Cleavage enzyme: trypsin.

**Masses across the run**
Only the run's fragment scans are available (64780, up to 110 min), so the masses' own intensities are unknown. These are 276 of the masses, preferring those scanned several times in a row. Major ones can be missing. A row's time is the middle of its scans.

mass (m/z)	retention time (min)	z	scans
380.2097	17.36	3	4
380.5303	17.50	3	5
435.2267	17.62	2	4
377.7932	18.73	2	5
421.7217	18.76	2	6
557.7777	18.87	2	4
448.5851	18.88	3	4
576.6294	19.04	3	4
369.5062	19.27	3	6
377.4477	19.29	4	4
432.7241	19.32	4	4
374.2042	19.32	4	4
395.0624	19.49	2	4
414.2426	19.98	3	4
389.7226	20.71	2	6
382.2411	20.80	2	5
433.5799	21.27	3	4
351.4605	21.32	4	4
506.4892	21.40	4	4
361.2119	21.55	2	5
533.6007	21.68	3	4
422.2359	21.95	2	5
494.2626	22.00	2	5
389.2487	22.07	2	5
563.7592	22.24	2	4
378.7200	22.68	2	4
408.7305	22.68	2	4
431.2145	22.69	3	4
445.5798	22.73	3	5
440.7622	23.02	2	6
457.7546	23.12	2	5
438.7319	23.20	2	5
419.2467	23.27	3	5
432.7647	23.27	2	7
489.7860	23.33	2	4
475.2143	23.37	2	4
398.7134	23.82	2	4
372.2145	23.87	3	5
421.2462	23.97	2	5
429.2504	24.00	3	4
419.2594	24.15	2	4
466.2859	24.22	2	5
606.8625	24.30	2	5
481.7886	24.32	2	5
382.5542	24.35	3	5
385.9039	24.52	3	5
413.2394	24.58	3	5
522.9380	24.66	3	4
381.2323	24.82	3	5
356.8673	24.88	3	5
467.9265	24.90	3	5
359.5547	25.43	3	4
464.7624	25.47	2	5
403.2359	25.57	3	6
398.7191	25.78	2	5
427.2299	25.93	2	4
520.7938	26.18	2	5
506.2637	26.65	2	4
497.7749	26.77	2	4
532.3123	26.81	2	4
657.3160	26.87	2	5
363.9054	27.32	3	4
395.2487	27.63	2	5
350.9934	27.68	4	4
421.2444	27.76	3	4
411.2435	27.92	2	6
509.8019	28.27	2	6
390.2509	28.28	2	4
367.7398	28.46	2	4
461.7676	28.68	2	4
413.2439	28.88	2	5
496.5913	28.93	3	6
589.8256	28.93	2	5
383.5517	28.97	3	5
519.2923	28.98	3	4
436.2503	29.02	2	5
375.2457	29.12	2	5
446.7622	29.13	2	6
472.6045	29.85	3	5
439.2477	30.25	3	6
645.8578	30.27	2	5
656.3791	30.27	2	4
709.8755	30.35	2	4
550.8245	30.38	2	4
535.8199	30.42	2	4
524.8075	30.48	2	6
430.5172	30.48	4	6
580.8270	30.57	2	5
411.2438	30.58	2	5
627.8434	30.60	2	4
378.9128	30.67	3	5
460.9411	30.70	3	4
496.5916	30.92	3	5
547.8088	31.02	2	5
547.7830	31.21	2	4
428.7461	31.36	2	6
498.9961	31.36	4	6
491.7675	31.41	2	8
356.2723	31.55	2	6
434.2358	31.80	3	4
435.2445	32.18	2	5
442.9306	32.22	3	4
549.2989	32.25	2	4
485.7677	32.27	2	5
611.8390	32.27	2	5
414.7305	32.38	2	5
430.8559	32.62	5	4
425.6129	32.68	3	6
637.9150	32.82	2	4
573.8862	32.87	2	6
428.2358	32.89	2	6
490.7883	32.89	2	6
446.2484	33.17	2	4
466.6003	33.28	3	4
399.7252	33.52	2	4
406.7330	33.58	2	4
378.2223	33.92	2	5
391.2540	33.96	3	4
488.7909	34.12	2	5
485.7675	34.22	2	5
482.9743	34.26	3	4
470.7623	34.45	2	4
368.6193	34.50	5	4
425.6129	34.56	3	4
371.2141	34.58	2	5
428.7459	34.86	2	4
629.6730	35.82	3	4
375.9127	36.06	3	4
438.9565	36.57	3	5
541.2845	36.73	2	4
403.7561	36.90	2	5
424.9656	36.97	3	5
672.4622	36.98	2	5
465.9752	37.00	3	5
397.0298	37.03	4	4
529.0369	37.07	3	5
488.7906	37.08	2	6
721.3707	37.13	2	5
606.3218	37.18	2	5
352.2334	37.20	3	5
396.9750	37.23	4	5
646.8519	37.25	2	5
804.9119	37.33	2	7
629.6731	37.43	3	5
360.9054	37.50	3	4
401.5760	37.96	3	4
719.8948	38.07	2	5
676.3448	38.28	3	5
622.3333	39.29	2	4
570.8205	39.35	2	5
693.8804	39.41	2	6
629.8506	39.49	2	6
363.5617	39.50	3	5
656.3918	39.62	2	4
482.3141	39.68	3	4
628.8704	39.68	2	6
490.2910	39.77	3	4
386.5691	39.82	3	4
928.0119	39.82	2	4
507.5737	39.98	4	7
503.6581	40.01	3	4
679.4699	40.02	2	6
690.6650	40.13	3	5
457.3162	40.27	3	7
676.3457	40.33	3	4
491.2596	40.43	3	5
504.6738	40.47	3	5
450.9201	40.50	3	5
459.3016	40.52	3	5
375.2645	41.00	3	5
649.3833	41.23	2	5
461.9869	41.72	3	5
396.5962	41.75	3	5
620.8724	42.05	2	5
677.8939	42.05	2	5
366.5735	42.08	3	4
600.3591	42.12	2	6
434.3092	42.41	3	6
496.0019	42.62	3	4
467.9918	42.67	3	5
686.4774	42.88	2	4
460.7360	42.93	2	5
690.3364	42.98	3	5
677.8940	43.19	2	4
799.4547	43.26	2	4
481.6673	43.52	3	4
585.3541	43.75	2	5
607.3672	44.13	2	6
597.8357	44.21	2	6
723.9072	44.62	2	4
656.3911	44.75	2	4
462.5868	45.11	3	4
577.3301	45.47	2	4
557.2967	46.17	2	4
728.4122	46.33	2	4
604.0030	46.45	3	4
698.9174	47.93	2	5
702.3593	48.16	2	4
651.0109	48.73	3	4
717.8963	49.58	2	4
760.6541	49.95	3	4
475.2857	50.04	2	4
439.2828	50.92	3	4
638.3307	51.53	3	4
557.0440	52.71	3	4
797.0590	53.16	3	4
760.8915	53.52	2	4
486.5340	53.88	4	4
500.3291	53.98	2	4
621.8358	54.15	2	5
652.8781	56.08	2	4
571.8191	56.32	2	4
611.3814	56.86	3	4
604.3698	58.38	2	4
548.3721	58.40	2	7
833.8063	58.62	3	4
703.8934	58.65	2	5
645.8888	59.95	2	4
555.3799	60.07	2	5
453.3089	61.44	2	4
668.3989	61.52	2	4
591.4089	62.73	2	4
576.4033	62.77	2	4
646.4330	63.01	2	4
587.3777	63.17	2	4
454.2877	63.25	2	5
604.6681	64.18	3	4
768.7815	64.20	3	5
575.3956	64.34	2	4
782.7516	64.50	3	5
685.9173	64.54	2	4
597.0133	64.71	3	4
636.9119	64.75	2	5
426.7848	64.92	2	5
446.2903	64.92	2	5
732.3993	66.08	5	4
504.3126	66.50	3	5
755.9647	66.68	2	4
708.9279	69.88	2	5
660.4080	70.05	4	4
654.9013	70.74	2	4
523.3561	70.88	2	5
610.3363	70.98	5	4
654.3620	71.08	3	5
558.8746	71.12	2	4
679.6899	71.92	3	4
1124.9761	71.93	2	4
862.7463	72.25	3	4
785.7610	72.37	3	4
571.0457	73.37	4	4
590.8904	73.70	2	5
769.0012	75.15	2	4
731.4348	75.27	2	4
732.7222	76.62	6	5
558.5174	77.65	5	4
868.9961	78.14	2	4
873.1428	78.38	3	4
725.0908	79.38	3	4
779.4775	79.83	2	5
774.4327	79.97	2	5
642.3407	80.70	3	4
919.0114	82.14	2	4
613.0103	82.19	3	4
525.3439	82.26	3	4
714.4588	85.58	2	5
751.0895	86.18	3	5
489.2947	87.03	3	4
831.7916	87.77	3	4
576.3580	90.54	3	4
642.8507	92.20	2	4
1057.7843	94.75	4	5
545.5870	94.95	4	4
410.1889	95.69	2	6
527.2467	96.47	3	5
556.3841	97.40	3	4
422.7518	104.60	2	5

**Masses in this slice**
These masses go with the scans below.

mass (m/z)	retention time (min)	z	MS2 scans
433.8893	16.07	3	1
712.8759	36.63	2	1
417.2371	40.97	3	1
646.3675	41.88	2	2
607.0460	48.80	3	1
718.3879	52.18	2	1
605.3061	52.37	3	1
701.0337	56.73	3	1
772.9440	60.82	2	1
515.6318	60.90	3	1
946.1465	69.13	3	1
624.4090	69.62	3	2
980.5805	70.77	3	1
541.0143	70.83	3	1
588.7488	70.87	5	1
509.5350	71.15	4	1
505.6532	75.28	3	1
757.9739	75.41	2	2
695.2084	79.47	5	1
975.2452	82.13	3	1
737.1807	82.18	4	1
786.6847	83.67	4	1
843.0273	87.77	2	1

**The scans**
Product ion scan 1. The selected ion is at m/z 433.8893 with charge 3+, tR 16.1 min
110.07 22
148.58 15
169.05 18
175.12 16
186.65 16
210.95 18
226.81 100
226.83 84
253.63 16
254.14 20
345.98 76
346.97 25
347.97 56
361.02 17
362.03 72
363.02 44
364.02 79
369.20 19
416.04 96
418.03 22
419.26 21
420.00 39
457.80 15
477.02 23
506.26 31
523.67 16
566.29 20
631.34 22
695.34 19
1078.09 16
Top candidate: (tmtpro)-NM(ox)EVHGHR
Match confidence: 99%
Could also be: none in contention
Peak annotations:
H immonium 110.07
y1+ 175.12
y4++ 253.63
y3+ 369.20
b1+ 419.26
y4+ 506.26
b2+ 566.29
b3-CH4SO+ 631.34
b3+ 695.34

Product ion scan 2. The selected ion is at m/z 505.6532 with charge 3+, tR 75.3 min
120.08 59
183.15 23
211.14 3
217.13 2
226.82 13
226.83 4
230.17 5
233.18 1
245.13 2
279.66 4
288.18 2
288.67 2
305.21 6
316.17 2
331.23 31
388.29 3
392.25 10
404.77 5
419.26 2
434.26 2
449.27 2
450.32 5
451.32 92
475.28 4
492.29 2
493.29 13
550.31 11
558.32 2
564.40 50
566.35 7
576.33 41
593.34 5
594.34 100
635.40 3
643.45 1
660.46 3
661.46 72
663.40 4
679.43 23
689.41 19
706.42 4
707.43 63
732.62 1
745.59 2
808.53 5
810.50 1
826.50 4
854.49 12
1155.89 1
Top candidate: (tmtpro)-STTIFPIK(tmtpro)
Match confidence: 99%
Could also be: none in contention
Peak annotations:
F immonium 120.08
internal-PI-CO 183.15
internal-PI 211.14
internal-FP-CO 217.13
internal-FP 245.13
whole tag 305.21
y3++ 331.23
b1+ 392.25
y4++ 404.77
y1+ 451.32
b2-H2O+ 475.28
b2+ 493.29
y2+ 564.40
a3+ 566.35
b3-H2O+ 576.33
b3+ 594.34
y3-H2O+ 643.45
y3+ 661.46
a4+ 679.43
b4-H2O+ 689.41
b4+ 707.43
y4+ 808.53
a5+ 826.50
b5+ 854.49

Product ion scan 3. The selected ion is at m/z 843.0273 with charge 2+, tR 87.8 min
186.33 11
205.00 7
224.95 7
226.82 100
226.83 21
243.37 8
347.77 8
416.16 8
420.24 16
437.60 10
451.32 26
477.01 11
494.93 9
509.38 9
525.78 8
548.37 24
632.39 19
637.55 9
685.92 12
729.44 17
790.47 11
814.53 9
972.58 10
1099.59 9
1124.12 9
Top candidate: no reliable match

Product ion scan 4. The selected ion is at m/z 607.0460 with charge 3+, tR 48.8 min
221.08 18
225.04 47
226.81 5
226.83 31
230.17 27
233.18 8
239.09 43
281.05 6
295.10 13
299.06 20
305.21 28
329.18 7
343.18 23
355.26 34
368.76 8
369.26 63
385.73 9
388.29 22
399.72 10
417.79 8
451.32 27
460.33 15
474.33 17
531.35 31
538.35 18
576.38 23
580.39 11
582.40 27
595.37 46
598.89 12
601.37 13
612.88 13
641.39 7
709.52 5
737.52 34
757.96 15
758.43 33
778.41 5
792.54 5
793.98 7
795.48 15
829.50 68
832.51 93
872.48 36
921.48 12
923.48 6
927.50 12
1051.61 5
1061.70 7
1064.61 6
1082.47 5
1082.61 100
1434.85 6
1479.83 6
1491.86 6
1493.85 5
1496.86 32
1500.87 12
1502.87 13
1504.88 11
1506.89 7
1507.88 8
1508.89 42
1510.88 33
Top candidate: (tmtpro)-K(tmtpro)PINYGSK(tmtpro)
Match confidence: 99%
Could also be: none in contention
Peak annotations:
whole tag 305.21
b1++ 369.26
b2++ 417.79
y1+ 451.32
b3++ 474.33
b4++ 531.35
y2+ 538.35
y3+ 595.37
precursor-NH3+++ 601.37
b5++ 612.88
b6++ 641.39
a1+ 709.52
b1+ 737.52
y4+ 758.43
y5+ 872.48
b4+ 1061.70
y7-H2O+ 1064.61
y7+ 1082.61

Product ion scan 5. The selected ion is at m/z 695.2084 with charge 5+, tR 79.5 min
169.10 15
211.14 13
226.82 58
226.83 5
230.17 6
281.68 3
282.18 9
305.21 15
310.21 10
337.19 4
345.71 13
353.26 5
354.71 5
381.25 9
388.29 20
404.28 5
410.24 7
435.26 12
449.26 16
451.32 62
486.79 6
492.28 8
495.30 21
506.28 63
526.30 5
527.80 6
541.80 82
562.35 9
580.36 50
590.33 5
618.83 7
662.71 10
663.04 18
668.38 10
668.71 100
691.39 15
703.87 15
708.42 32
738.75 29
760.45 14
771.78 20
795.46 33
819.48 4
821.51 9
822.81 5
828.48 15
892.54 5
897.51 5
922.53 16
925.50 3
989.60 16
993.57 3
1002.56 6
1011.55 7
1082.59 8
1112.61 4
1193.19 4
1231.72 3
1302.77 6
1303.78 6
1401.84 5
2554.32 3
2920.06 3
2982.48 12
Top candidate: (tmtpro)-VIQDHNAPGSTFK(tmtpro)PLVAVPALQEK(tmtpro)
Match confidence: 99%
Could also be: none in contention
Peak annotations:
internal-AP 169.10
internal-PL 211.14
y2-H2O++ 281.68
internal-PAL 282.18
whole tag 305.21
internal-PLV 310.21
y3-H2O++ 345.71
y3++ 354.71
internal-PLVA 381.25
b1+ 404.28
internal-PALQ 410.24
b5++ 449.26
y1+ 451.32
y6-NH3++ 486.79
y6++ 495.30
b6++ 506.28
b7++ 541.80
y2-H2O+ 562.35
y2+ 580.36
b8++ 590.33
b9++ 618.83
b13+++ 668.71
y3-NH3+ 691.39
b11-H2O++ 703.87
y3+ 708.42
b15+++ 738.75
b4+ 760.45
b16+++ 771.78
b17+++ 795.46
y4+ 821.51
b18+++ 828.48
y5+ 892.54
b5+ 897.51
internal-PGSTFK(tmtpro) 922.53
y6+ 989.60
b13++ 1002.56
b6+ 1011.55
b7+ 1082.59

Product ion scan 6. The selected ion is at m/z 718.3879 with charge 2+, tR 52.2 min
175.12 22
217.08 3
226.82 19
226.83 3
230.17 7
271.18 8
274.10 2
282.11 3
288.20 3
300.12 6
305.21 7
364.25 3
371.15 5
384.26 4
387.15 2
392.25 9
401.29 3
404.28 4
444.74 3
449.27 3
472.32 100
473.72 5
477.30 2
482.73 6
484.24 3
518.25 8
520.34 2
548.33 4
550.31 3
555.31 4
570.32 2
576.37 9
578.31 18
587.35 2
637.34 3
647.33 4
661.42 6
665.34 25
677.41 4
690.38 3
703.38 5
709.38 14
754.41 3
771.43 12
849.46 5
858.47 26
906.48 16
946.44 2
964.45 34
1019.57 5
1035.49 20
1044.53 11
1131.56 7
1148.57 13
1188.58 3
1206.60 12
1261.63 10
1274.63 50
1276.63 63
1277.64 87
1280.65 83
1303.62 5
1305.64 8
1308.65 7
Top candidate: (tmtpro)-SGESPSDALLR
Match confidence: 99%
Could also be: none in contention
Peak annotations:
y1+ 175.12
internal-ES 217.08
y2-NH3+ 271.18
internal-GES 274.10
internal-PSD-H2O 282.11
y2+ 288.20
internal-PSD 300.12
whole tag 305.21
a1+ 364.25
internal-GESP 371.15
y3-NH3+ 384.26
internal-SPSD 387.15
b1+ 392.25
y3+ 401.29
b2+ 449.27
y4+ 472.32
internal-PSDAL 484.24
a3+ 550.31
y5-NH3+ 570.32
b3+ 578.31
y5+ 587.35
a4+ 637.34
b4-H2O+ 647.33
b4+ 665.34
precursor-H2O++ 709.38
y7-NH3+ 754.41
y7+ 771.43
y8+ 858.47
b7-H2O+ 946.44
b7+ 964.45
b8+ 1035.49
y10+ 1044.53
b9+ 1148.57

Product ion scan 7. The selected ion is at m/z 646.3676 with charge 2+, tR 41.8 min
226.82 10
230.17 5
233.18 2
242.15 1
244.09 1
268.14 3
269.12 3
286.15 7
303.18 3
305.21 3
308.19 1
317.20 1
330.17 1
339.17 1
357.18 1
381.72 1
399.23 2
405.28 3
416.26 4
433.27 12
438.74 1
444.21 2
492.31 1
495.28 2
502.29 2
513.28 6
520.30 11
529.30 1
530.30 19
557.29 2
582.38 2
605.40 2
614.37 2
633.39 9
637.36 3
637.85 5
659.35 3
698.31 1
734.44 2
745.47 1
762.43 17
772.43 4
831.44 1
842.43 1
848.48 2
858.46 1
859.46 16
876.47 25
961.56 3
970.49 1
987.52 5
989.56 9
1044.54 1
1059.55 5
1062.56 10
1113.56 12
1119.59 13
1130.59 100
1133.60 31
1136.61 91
Top candidate: (tmtpro)-QSLENIQR
Match confidence: 99%
Could also be: none in contention
Peak annotations:
y2-NH3+ 286.15
y2+ 303.18
whole tag 305.21
internal-SLE 330.17
internal-LEN-H2O 339.17
internal-LEN 357.18
y3-NH3+ 399.23
a1+ 405.28
y3+ 416.26
b1+ 433.27
internal-SLEN 444.21
a2+ 492.31
b2-H2O+ 502.29
y4-NH3+ 513.28
b2+ 520.30
y4+ 530.30
a3+ 605.40
b3+ 633.39
precursor-H2O++ 637.36
precursor-NH3++ 637.85
y5+ 659.35
a4+ 734.44
b4+ 762.43
y6+ 772.43
y7-NH3+ 842.43
a5+ 848.48
b5-H2O+ 858.46
y7+ 859.46
b5+ 876.47
a6+ 961.56
b6+ 989.56

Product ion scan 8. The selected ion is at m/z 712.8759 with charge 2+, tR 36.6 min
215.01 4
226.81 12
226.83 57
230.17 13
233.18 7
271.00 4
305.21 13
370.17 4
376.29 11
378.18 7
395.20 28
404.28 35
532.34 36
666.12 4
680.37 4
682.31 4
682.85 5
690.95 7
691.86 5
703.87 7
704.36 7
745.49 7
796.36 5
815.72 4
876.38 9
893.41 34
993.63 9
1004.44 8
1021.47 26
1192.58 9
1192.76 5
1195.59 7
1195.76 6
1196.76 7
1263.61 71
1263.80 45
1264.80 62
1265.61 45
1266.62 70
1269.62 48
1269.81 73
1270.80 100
Top candidate: (tmtpro)-VQPNGTEGYR
Match confidence: 99%
Could also be: none in contention
Peak annotations:
whole tag 305.21
internal-PNGT 370.17
a1+ 376.29
y3-NH3+ 378.18
y3+ 395.20
b1+ 404.28
b2+ 532.34
y6+ 682.31
precursor-H2O++ 703.87
precursor-NH3++ 704.36
y7+ 796.36
y8-NH3+ 876.38
y8+ 893.41
y9-NH3+ 1004.44
y9+ 1021.47

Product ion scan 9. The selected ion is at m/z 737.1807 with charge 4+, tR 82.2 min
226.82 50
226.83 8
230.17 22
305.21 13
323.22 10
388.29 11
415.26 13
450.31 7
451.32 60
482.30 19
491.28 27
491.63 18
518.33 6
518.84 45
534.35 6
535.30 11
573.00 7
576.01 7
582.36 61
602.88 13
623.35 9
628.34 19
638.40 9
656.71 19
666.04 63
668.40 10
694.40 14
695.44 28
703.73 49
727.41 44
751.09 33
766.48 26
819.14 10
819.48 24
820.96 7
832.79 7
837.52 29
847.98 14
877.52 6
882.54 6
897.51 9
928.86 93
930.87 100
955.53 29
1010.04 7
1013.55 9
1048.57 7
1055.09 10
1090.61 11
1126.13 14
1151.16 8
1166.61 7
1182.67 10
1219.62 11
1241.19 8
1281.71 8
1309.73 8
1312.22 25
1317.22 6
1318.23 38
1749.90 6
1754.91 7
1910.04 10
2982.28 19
Top candidate: no peptide assigned

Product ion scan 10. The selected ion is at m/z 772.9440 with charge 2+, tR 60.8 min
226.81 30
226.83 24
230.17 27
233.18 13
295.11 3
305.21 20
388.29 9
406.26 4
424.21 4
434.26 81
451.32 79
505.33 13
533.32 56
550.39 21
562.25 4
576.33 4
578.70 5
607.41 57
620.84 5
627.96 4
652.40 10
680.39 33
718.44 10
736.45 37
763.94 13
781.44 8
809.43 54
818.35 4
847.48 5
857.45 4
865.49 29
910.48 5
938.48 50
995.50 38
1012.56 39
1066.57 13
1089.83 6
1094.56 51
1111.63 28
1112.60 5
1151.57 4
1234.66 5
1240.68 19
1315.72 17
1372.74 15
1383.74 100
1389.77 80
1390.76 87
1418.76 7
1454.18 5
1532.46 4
Top candidate: (tmtpro)-EVFEEGVK(tmtpro)
Match confidence: 99%
Could also be: none in contention
Peak annotations:
whole tag 305.21
a1+ 406.26
b1+ 434.26
y1+ 451.32
a2+ 505.33
b2+ 533.32
y2+ 550.39
y3+ 607.41
a3+ 652.40
b3+ 680.39
y4-H2O+ 718.44
y4+ 736.45
precursor-H2O++ 763.94
a4+ 781.44
b4+ 809.43
y5-H2O+ 847.48
y5+ 865.49
a5+ 910.48
b5+ 938.48
b6+ 995.50
y6+ 1012.56
a7+ 1066.57
b7+ 1094.56
y7+ 1111.63

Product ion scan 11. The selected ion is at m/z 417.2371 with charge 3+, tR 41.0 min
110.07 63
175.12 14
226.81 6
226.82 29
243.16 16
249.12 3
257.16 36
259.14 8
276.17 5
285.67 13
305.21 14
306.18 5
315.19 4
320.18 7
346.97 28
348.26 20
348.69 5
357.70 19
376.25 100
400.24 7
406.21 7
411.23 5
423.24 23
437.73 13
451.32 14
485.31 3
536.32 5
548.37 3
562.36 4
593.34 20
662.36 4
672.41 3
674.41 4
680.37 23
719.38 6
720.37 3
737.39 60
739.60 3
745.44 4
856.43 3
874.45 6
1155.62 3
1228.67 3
Top candidate: (tmtpro)-AHGSGLFTR
Match confidence: 99%
Could also be: none in contention
Peak annotations:
H immonium 110.07
y1+ 175.12
internal-FT 249.12
b2++ 257.16
y2-NH3+ 259.14
y2+ 276.17
b3++ 285.67
whole tag 305.21
b4-H2O++ 320.18
a1+ 348.26
b5-H2O++ 348.69
b5++ 357.70
b1+ 376.25
y3-NH3+ 406.21
precursor-H2O+++ 411.23
y3+ 423.24
y8++ 437.73
a2+ 485.31
y4+ 536.32
y5+ 593.34
y6-H2O+ 662.36
y6+ 680.37
y7-H2O+ 719.38
y7-NH3+ 720.37
y7+ 737.39
y8+ 874.45

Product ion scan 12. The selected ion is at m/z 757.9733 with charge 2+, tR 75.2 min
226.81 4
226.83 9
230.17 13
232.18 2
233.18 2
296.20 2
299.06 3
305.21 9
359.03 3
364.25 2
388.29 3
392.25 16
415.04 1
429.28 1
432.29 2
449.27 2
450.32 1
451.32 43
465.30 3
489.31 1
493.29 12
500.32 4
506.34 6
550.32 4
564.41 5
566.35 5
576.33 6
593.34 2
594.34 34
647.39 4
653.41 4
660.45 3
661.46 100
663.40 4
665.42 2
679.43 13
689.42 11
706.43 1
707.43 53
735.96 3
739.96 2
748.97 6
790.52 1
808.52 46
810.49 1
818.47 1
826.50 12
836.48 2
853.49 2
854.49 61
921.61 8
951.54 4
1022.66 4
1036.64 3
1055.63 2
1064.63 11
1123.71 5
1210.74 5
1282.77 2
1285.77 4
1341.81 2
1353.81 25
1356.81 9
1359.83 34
The same neutral mass as scan 2, at another charge and at about the same time. Shared peaks include that scan's b2+, b3+, b4+, b5+, y1+, y2+, y3+ and y4+.
Top candidate: (tmtpro)-STTIFPIK(tmtpro)
Match confidence: 99%
Could also be: none in contention
Peak annotations:
whole tag 305.21
a1+ 364.25
b1+ 392.25
y1+ 451.32
a2+ 465.30
b2+ 493.29
y2+ 564.41
a3+ 566.35
b3-H2O+ 576.33
b3+ 594.34
y3+ 661.46
a4+ 679.43
b4-H2O+ 689.42
b4+ 707.43
precursor-H2O++ 748.97
y4+ 808.52
a5+ 826.50
b5-H2O+ 836.48
b5+ 854.49
y5+ 921.61
b6+ 951.54
y6+ 1022.66
a7+ 1036.64
b7+ 1064.63
y7+ 1123.71

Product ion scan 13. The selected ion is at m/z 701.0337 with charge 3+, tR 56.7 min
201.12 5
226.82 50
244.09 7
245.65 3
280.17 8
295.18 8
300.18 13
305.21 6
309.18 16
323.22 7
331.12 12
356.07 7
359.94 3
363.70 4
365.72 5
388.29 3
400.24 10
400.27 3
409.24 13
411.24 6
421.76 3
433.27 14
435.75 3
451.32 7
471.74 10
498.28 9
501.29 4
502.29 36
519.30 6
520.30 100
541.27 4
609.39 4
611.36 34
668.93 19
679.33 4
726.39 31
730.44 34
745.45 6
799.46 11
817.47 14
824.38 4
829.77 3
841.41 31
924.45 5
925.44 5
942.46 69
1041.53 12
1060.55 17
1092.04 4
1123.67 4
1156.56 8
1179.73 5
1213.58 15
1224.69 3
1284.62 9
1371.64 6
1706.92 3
Top candidate: (tmtpro)-GASPLSAGDVTN(deam)DLSHVR
Match confidence: 99%
Could also be: none in contention
Peak annotations:
internal-LS 201.12
internal-AGD 244.09
whole tag 305.21
internal-SAGD 331.12
y6++ 363.70
y3+ 411.24
b2+ 433.27
y8++ 471.74
y4+ 498.28
b3-H2O+ 502.29
b3+ 520.30
y5+ 611.36
y6+ 726.39
b5+ 730.44
b6-H2O+ 799.46
b6+ 817.47
y7-NH3+ 824.38
y7+ 841.41
y8-H2O+ 924.45
y8-NH3+ 925.44
y8+ 942.46
y9+ 1041.53
b9+ 1060.55
y10+ 1156.56
y11+ 1213.58
y12+ 1284.62
y13+ 1371.64

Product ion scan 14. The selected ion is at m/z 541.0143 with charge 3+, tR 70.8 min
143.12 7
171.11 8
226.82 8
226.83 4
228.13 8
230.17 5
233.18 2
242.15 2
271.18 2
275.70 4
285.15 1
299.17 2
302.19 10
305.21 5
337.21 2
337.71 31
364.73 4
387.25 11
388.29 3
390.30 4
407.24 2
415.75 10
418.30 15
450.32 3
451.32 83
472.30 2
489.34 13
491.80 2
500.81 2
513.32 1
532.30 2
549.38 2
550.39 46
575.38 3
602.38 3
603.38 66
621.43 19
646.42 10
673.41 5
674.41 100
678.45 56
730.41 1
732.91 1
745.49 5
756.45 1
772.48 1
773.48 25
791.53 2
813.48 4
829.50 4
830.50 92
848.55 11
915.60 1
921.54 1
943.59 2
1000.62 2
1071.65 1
Top candidate: (tmtpro)-LANAVGIGAVK(tmtpro)
Match confidence: 99%
Could also be: none in contention
Peak annotations:
internal-AV-CO 143.12
internal-AV 171.11
internal-AVG 228.13
internal-IGA 242.15
y2++ 275.70
internal-NAV 285.15
internal-GIGA 299.17
whole tag 305.21
a1+ 390.30
b1+ 418.30
y1+ 451.32
b2+ 489.34
y2+ 550.39
a3+ 575.38
y10++ 602.38
b3+ 603.38
y3+ 621.43
a4+ 646.42
b4+ 674.41
y4+ 678.45
a5+ 745.49
b5-NH3+ 756.45
b5+ 773.48
y5+ 791.53
b6-NH3+ 813.48
b6+ 830.50
y6+ 848.55
b7+ 943.59
b8+ 1000.62
b9+ 1071.65

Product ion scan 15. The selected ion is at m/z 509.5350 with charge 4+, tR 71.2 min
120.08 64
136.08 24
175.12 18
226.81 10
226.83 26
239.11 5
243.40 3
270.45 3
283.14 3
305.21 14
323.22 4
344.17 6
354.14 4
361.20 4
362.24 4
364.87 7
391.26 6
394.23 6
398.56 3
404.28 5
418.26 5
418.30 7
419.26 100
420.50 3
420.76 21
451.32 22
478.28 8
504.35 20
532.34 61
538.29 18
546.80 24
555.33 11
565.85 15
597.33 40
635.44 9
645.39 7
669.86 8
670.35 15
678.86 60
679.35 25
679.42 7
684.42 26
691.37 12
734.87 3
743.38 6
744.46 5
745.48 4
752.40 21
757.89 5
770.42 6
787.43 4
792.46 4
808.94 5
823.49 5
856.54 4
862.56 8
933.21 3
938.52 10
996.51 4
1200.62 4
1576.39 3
Top candidate: (tmtpro)-NIFYTHDRPLLWR
Match confidence: 99%
Could also be: none in contention
Peak annotations:
F immonium 120.08
Y immonium 136.08
y1+ 175.12
internal-TH 239.11
whole tag 305.21
y2-NH3+ 344.17
internal-THD 354.14
y2+ 361.20
y8+++ 364.87
a1+ 391.26
y9+++ 398.56
b1+ 419.26
y6++ 420.76
y7++ 478.28
a2+ 504.35
b2+ 532.34
y8-NH3++ 538.29
y8++ 546.80
y9++ 597.33
y10-H2O++ 669.86
y10-NH3++ 670.35
y10++ 678.86
y5+ 684.42
y11++ 752.40
y12++ 808.94
y6-NH3+ 823.49
y7-NH3+ 938.52

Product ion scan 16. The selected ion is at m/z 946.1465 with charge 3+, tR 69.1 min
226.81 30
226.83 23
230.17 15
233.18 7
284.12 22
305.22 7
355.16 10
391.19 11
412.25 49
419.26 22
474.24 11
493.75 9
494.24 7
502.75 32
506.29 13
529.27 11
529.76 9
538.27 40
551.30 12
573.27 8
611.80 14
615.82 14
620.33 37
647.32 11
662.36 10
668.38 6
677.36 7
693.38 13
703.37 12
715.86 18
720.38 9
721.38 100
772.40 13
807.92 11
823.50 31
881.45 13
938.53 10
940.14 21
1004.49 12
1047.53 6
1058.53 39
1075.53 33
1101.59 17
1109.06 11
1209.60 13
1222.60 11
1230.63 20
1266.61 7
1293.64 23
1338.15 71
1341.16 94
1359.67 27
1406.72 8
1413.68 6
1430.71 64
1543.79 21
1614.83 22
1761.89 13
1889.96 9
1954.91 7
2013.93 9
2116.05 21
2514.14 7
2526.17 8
Top candidate: (tmtpro)-NSNTPEGAFAIAEEYDK(tmtpro)SER
Match confidence: 99%
Could also be: none in contention
Peak annotations:
internal-PEG 284.12
whole tag 305.22
internal-PEGA 355.16
y3+ 391.19
y4++ 412.25
b1+ 419.26
b2+ 506.29
y6++ 551.30
internal-PEGAFA 573.27
y7++ 615.82
b3+ 620.33
a4+ 693.38
b4-H2O+ 703.37
y9++ 715.86
b4+ 721.38
y10++ 772.40
y11++ 807.92
y4+ 823.50
y12++ 881.45
y5+ 938.53
precursor-H2O+++ 940.14
b7+ 1004.49
a8+ 1047.53
y16++ 1058.53
b8+ 1075.53
y6+ 1101.59
y17++ 1109.06
y19++ 1209.60
b9+ 1222.60
y7+ 1230.63
b10+ 1293.64
y8+ 1359.67
b11+ 1406.72
y9-NH3+ 1413.68
y9+ 1430.71
y10+ 1543.79
y11+ 1614.83
y12+ 1761.89
y14+ 1889.96
b16+ 2013.93
y16+ 2116.05

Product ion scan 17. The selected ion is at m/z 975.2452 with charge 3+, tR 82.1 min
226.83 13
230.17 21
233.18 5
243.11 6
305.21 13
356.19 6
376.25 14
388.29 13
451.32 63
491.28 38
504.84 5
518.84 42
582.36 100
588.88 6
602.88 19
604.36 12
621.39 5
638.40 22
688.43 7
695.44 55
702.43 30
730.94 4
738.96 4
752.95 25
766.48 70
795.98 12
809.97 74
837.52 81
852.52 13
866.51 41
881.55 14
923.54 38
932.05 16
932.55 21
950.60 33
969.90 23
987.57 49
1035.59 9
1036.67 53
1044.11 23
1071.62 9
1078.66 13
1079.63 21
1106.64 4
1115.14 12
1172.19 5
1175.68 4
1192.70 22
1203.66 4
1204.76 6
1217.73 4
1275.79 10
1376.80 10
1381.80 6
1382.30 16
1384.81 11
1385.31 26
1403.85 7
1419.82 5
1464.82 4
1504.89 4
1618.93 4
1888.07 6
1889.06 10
Top candidate: (tmtpro)-ADLK(tmtpro)PAAQTNINQLAAIMK(tmtpro)
Match confidence: 99%
Could also be: none in contention
Peak annotations:
internal-NQ 243.11
whole tag 305.21
internal-INQ 356.19
b1+ 376.25
y1+ 451.32
b2+ 491.28
b4++ 518.84
y2+ 582.36
b6++ 602.88
b3+ 604.36
b7++ 638.40
y3+ 695.44
b8++ 702.43
b9++ 752.95
y4+ 766.48
b10++ 809.97
y5+ 837.52
b11++ 866.51
b12++ 923.54
y6+ 950.60
b13++ 987.57
b14-NH3++ 1035.59
b4+ 1036.67
b14++ 1044.11
y7+ 1078.66
b15++ 1079.63
b16-NH3++ 1106.64
b16++ 1115.14
y8-NH3+ 1175.68
y8+ 1192.70
b6+ 1204.76
b7+ 1275.79
b8+ 1403.85
y10+ 1419.82
b9+ 1504.89
b10+ 1618.93
y15+ 1888.07
y15+ isotope 1889.06

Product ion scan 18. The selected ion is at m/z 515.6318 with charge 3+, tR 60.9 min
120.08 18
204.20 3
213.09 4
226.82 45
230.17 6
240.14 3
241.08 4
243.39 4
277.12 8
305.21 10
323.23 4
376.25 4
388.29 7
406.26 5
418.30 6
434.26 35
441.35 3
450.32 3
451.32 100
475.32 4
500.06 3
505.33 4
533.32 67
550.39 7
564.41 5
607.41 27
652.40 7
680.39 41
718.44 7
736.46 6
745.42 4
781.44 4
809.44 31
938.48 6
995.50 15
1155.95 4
The same neutral mass as scan 10, in a different charge state and at about the same time. Shared peaks include scan 10's b3+, b4+, b5+, b6+, y1+, y2+, y3+ and y4+.
Top candidate: (tmtpro)-EVFEEGVK(tmtpro)
Match confidence: 99%
Could also be: none in contention
Peak annotations:
F immonium 120.08
internal-FE 277.12
whole tag 305.21
a1+ 406.26
b1+ 434.26
y1+ 451.32
a2+ 505.33
b2+ 533.32
y2+ 550.39
y3+ 607.41
a3+ 652.40
b3+ 680.39
y4-H2O+ 718.44
y4+ 736.46
a4+ 781.44
b4+ 809.44
b5+ 938.48
b6+ 995.50

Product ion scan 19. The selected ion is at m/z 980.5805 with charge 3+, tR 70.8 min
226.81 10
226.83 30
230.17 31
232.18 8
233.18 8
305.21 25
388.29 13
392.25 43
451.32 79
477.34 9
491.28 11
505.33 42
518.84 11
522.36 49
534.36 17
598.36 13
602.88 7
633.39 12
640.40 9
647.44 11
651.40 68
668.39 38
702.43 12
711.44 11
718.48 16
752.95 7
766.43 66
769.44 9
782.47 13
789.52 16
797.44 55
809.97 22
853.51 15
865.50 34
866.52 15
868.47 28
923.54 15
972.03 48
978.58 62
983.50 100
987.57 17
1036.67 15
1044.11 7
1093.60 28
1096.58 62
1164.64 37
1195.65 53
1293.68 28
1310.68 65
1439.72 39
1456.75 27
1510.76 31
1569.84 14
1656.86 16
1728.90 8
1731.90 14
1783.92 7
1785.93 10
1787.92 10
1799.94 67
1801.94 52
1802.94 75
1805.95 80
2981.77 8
Against scan 17, the neutral mass is about 16.01 Da heavier. Recurring here: scan 17's b8++, b9++, b10++, b11++, b12++, b13++, b14++ and y1+. Moved by the same mass: that scan's y2+ to 598.36, y3+ to 711.44, y4+ to 782.47, y5+ to 853.51.
Top candidate: (tmtpro)-ADLK(tmtpro)PAAQTNINQLAAIM(ox)K(tmtpro)
Match confidence: 99%
Could also be: none in contention
Peak annotations:
whole tag 305.21
y1+ 451.32
b2+ 491.28
b4++ 518.84
y2-CH4SO+ 534.36
y2+ 598.36
b6++ 602.88
y3-CH4SO+ 647.44
b8++ 702.43
y3+ 711.44
y4-CH4SO+ 718.48
b9++ 752.95
y4+ 782.47
y5-CH4SO+ 789.52
b10++ 809.97
y5+ 853.51
b11++ 866.52
b12++ 923.54
b13++ 987.57
b4+ 1036.67
b14++ 1044.11
Probable second peptide in the scan: (tmtpro)-SLYEADLVDEAK(tmtpro) (2+, m/z 981.04): b2+ 505.33, y2+ 522.36, y3+ 651.40, b3+ 668.39, y4+ 766.43, b4+ 797.44, y5+ 865.50, b5+ 868.47, y6+ 978.58, b6+ 983.50, y7+ 1093.60, b7+ 1096.58, y8+ 1164.64, b8+ 1195.65, y9+ 1293.68, b9+ 1310.68, b10+ 1439.72, y10+ 1456.75, b11+ 1510.76, y11+ 1569.84

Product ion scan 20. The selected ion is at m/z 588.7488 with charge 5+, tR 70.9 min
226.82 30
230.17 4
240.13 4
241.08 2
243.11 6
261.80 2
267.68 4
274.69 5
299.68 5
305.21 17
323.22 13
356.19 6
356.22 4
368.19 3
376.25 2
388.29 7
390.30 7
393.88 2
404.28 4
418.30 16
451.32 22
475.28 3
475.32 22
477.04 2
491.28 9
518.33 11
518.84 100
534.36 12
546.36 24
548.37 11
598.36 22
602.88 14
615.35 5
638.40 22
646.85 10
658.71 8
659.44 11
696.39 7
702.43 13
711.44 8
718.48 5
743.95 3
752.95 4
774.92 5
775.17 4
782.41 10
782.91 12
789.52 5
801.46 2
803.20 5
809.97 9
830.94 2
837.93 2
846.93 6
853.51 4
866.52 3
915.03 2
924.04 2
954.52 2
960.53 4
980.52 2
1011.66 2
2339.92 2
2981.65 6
The same neutral mass as scan 19, at another charge and at about the same time. Recurring here: scan 19's b8++, b9++, b10++, b11++, y1+, y2+, y3+ and y5+.
Top candidate: (tmtpro)-ADLK(tmtpro)PAAQTNINQLAAIM(ox)K(tmtpro)
Match confidence: 99%
Could also be: none in contention
Peak annotations:
internal-PAA 240.13
internal-NQ 243.11
y2-CH4SO++ 267.68
y2++ 299.68
whole tag 305.21
internal-INQ 356.19
y3++ 356.22
internal-PAAQ 368.19
b1+ 376.25
y1+ 451.32
b2+ 491.28
b4++ 518.84
y2-CH4SO+ 534.36
y2+ 598.36
b6++ 602.88
b7++ 638.40
b8++ 702.43
y3+ 711.44
y4-CH4SO+ 718.48
b9-H2O++ 743.95
b9++ 752.95
y5-CH4SO+ 789.52
b10-NH3++ 801.46
b10++ 809.97
y5+ 853.51
b11++ 866.52
b12-NH3++ 915.03

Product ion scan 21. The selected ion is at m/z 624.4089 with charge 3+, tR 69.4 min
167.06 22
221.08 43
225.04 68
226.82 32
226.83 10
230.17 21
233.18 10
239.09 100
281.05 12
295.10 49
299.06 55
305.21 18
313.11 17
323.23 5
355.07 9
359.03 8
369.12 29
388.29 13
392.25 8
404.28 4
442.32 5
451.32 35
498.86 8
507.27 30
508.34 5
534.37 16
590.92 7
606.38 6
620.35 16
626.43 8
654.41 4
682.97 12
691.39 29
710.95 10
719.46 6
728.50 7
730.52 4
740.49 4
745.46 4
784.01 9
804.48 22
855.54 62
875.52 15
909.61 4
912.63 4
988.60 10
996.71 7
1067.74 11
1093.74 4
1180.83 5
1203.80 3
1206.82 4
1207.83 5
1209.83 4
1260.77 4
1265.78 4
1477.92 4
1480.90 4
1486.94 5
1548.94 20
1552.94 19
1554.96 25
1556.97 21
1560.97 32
Top candidate: (tmtpro)-SDLALALK(tmtpro)K(tmtpro)
Match confidence: 99%
Could also be: none in contention
Peak annotations:
whole tag 305.21
b1+ 392.25
y2++ 442.32
y1+ 451.32
y3++ 498.86
b2+ 507.27
y4++ 534.37
y5++ 590.92
b3+ 620.35
y6++ 626.43
y7++ 682.97
b4+ 691.39
b8++ 710.95
y8++ 740.49
b5+ 804.48
b6+ 875.52
b7+ 988.60
y3+ 996.71
y4+ 1067.74
y5+ 1180.83

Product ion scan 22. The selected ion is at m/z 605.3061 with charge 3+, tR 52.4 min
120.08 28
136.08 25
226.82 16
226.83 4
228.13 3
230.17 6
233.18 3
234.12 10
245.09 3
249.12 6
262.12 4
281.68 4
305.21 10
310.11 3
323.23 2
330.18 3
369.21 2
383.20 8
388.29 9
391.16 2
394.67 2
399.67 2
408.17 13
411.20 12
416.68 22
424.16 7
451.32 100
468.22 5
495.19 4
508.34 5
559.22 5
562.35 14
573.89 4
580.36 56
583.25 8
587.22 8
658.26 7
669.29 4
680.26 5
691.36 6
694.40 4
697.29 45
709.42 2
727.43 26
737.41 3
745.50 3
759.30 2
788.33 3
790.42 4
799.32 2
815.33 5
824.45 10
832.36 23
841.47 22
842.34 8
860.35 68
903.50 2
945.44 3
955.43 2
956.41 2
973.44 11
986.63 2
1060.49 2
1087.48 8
Top candidate: TTAHGDNYINFEK(tmtpro)
Match confidence: 99%
Could also be: none in contention
Peak annotations:
F immonium 120.08
Y immonium 136.08
internal-IN 228.13
internal-NF-CO 234.12
internal-NF 262.12
y2-H2O++ 281.68
whole tag 305.21
internal-HGD 310.11
a4+ 383.20
internal-NFE 391.16
b4+ 411.20
internal-HGDN 424.16
y1+ 451.32
b5+ 468.22
y2-H2O+ 562.35
y2+ 580.36
b6+ 583.25
a7+ 669.29
b7-NH3+ 680.26
b7+ 697.29
y3-H2O+ 709.42
y3+ 727.43
y4-NH3+ 824.45
a8+ 832.36
y4+ 841.47
b8-H2O+ 842.34
b8+ 860.35
a9+ 945.44
b9-H2O+ 955.43
b9-NH3+ 956.41
b9+ 973.44
b10+ 1087.48

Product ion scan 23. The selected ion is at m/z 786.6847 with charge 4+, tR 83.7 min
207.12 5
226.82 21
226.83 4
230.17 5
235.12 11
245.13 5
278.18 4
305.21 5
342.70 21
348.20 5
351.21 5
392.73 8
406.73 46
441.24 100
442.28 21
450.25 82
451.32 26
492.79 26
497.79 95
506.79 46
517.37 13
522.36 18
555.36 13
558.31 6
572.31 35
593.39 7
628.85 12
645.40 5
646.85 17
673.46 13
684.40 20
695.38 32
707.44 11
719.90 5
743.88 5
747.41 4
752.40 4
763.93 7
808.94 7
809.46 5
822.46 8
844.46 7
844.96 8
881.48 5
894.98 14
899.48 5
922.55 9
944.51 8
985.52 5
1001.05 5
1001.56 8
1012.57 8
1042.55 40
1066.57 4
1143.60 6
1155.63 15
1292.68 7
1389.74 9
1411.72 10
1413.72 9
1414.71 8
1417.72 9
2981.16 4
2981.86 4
Top candidate: (tmtpro)-HLEQSLMLVTALNPHIGYDNAAK(tmtpro)
Match confidence: 99%
Could also be: none in contention
Peak annotations:
internal-PH-CO 207.12
internal-PH 235.12
internal-LM 245.13
b2++ 278.18
whole tag 305.21
b3++ 342.70
internal-PHI 348.20
b4++ 406.73
b5-H2O++ 441.24
b1+ 442.28
b5++ 450.25
y1+ 451.32
b6-H2O++ 497.79
b6++ 506.79
y2+ 522.36
b2+ 555.36
b7++ 572.31
y3+ 593.39
b8++ 628.85
y9++ 646.85
b3+ 684.40
y10++ 695.38
y4+ 707.44
y11-NH3++ 743.88
y11++ 752.40
y12++ 808.94
y5+ 822.46
y13++ 844.46
y13++ isotope 844.96
b5-H2O+ 881.48
y14++ 894.98
b5+ 899.48
y15++ 944.51
y6+ 985.52
y16++ 1001.05
b6+ 1012.57
y7+ 1042.55
y17++ 1066.57
b7+ 1143.60
y8+ 1155.63
y9+ 1292.68
y10+ 1389.74

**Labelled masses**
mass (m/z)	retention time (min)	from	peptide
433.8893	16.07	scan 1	(tmtpro)-NM(ox)EVHGHR
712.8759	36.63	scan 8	(tmtpro)-VQPNGTEGYR
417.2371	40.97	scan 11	(tmtpro)-AHGSGLFTR
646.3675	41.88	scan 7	(tmtpro)-QSLENIQR
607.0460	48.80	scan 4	(tmtpro)-K(tmtpro)PINYGSK(tmtpro)
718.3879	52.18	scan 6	(tmtpro)-SGESPSDALLR
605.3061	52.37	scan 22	TTAHGDNYINFEK(tmtpro)
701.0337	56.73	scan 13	(tmtpro)-GASPLSAGDVTN(deam)DLSHVR
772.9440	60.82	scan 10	(tmtpro)-EVFEEGVK(tmtpro)
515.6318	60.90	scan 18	(tmtpro)-EVFEEGVK(tmtpro)
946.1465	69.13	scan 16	(tmtpro)-NSNTPEGAFAIAEEYDK(tmtpro)SER
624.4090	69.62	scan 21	(tmtpro)-SDLALALK(tmtpro)K(tmtpro)
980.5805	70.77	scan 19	(tmtpro)-ADLK(tmtpro)PAAQTNINQLAAIM(ox)K(tmtpro)
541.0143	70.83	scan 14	(tmtpro)-LANAVGIGAVK(tmtpro)
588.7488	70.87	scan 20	(tmtpro)-ADLK(tmtpro)PAAQTNINQLAAIM(ox)K(tmtpro)
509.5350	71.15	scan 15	(tmtpro)-NIFYTHDRPLLWR
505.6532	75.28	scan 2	(tmtpro)-STTIFPIK(tmtpro)
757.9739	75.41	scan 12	(tmtpro)-STTIFPIK(tmtpro)
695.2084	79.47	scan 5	(tmtpro)-VIQDHNAPGSTFK(tmtpro)PLVAVPALQEK(tmtpro)
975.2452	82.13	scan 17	(tmtpro)-ADLK(tmtpro)PAAQTNINQLAAIMK(tmtpro)
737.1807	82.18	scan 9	unknown
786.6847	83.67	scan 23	(tmtpro)-HLEQSLMLVTALNPHIGYDNAAK(tmtpro)
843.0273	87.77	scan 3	unknown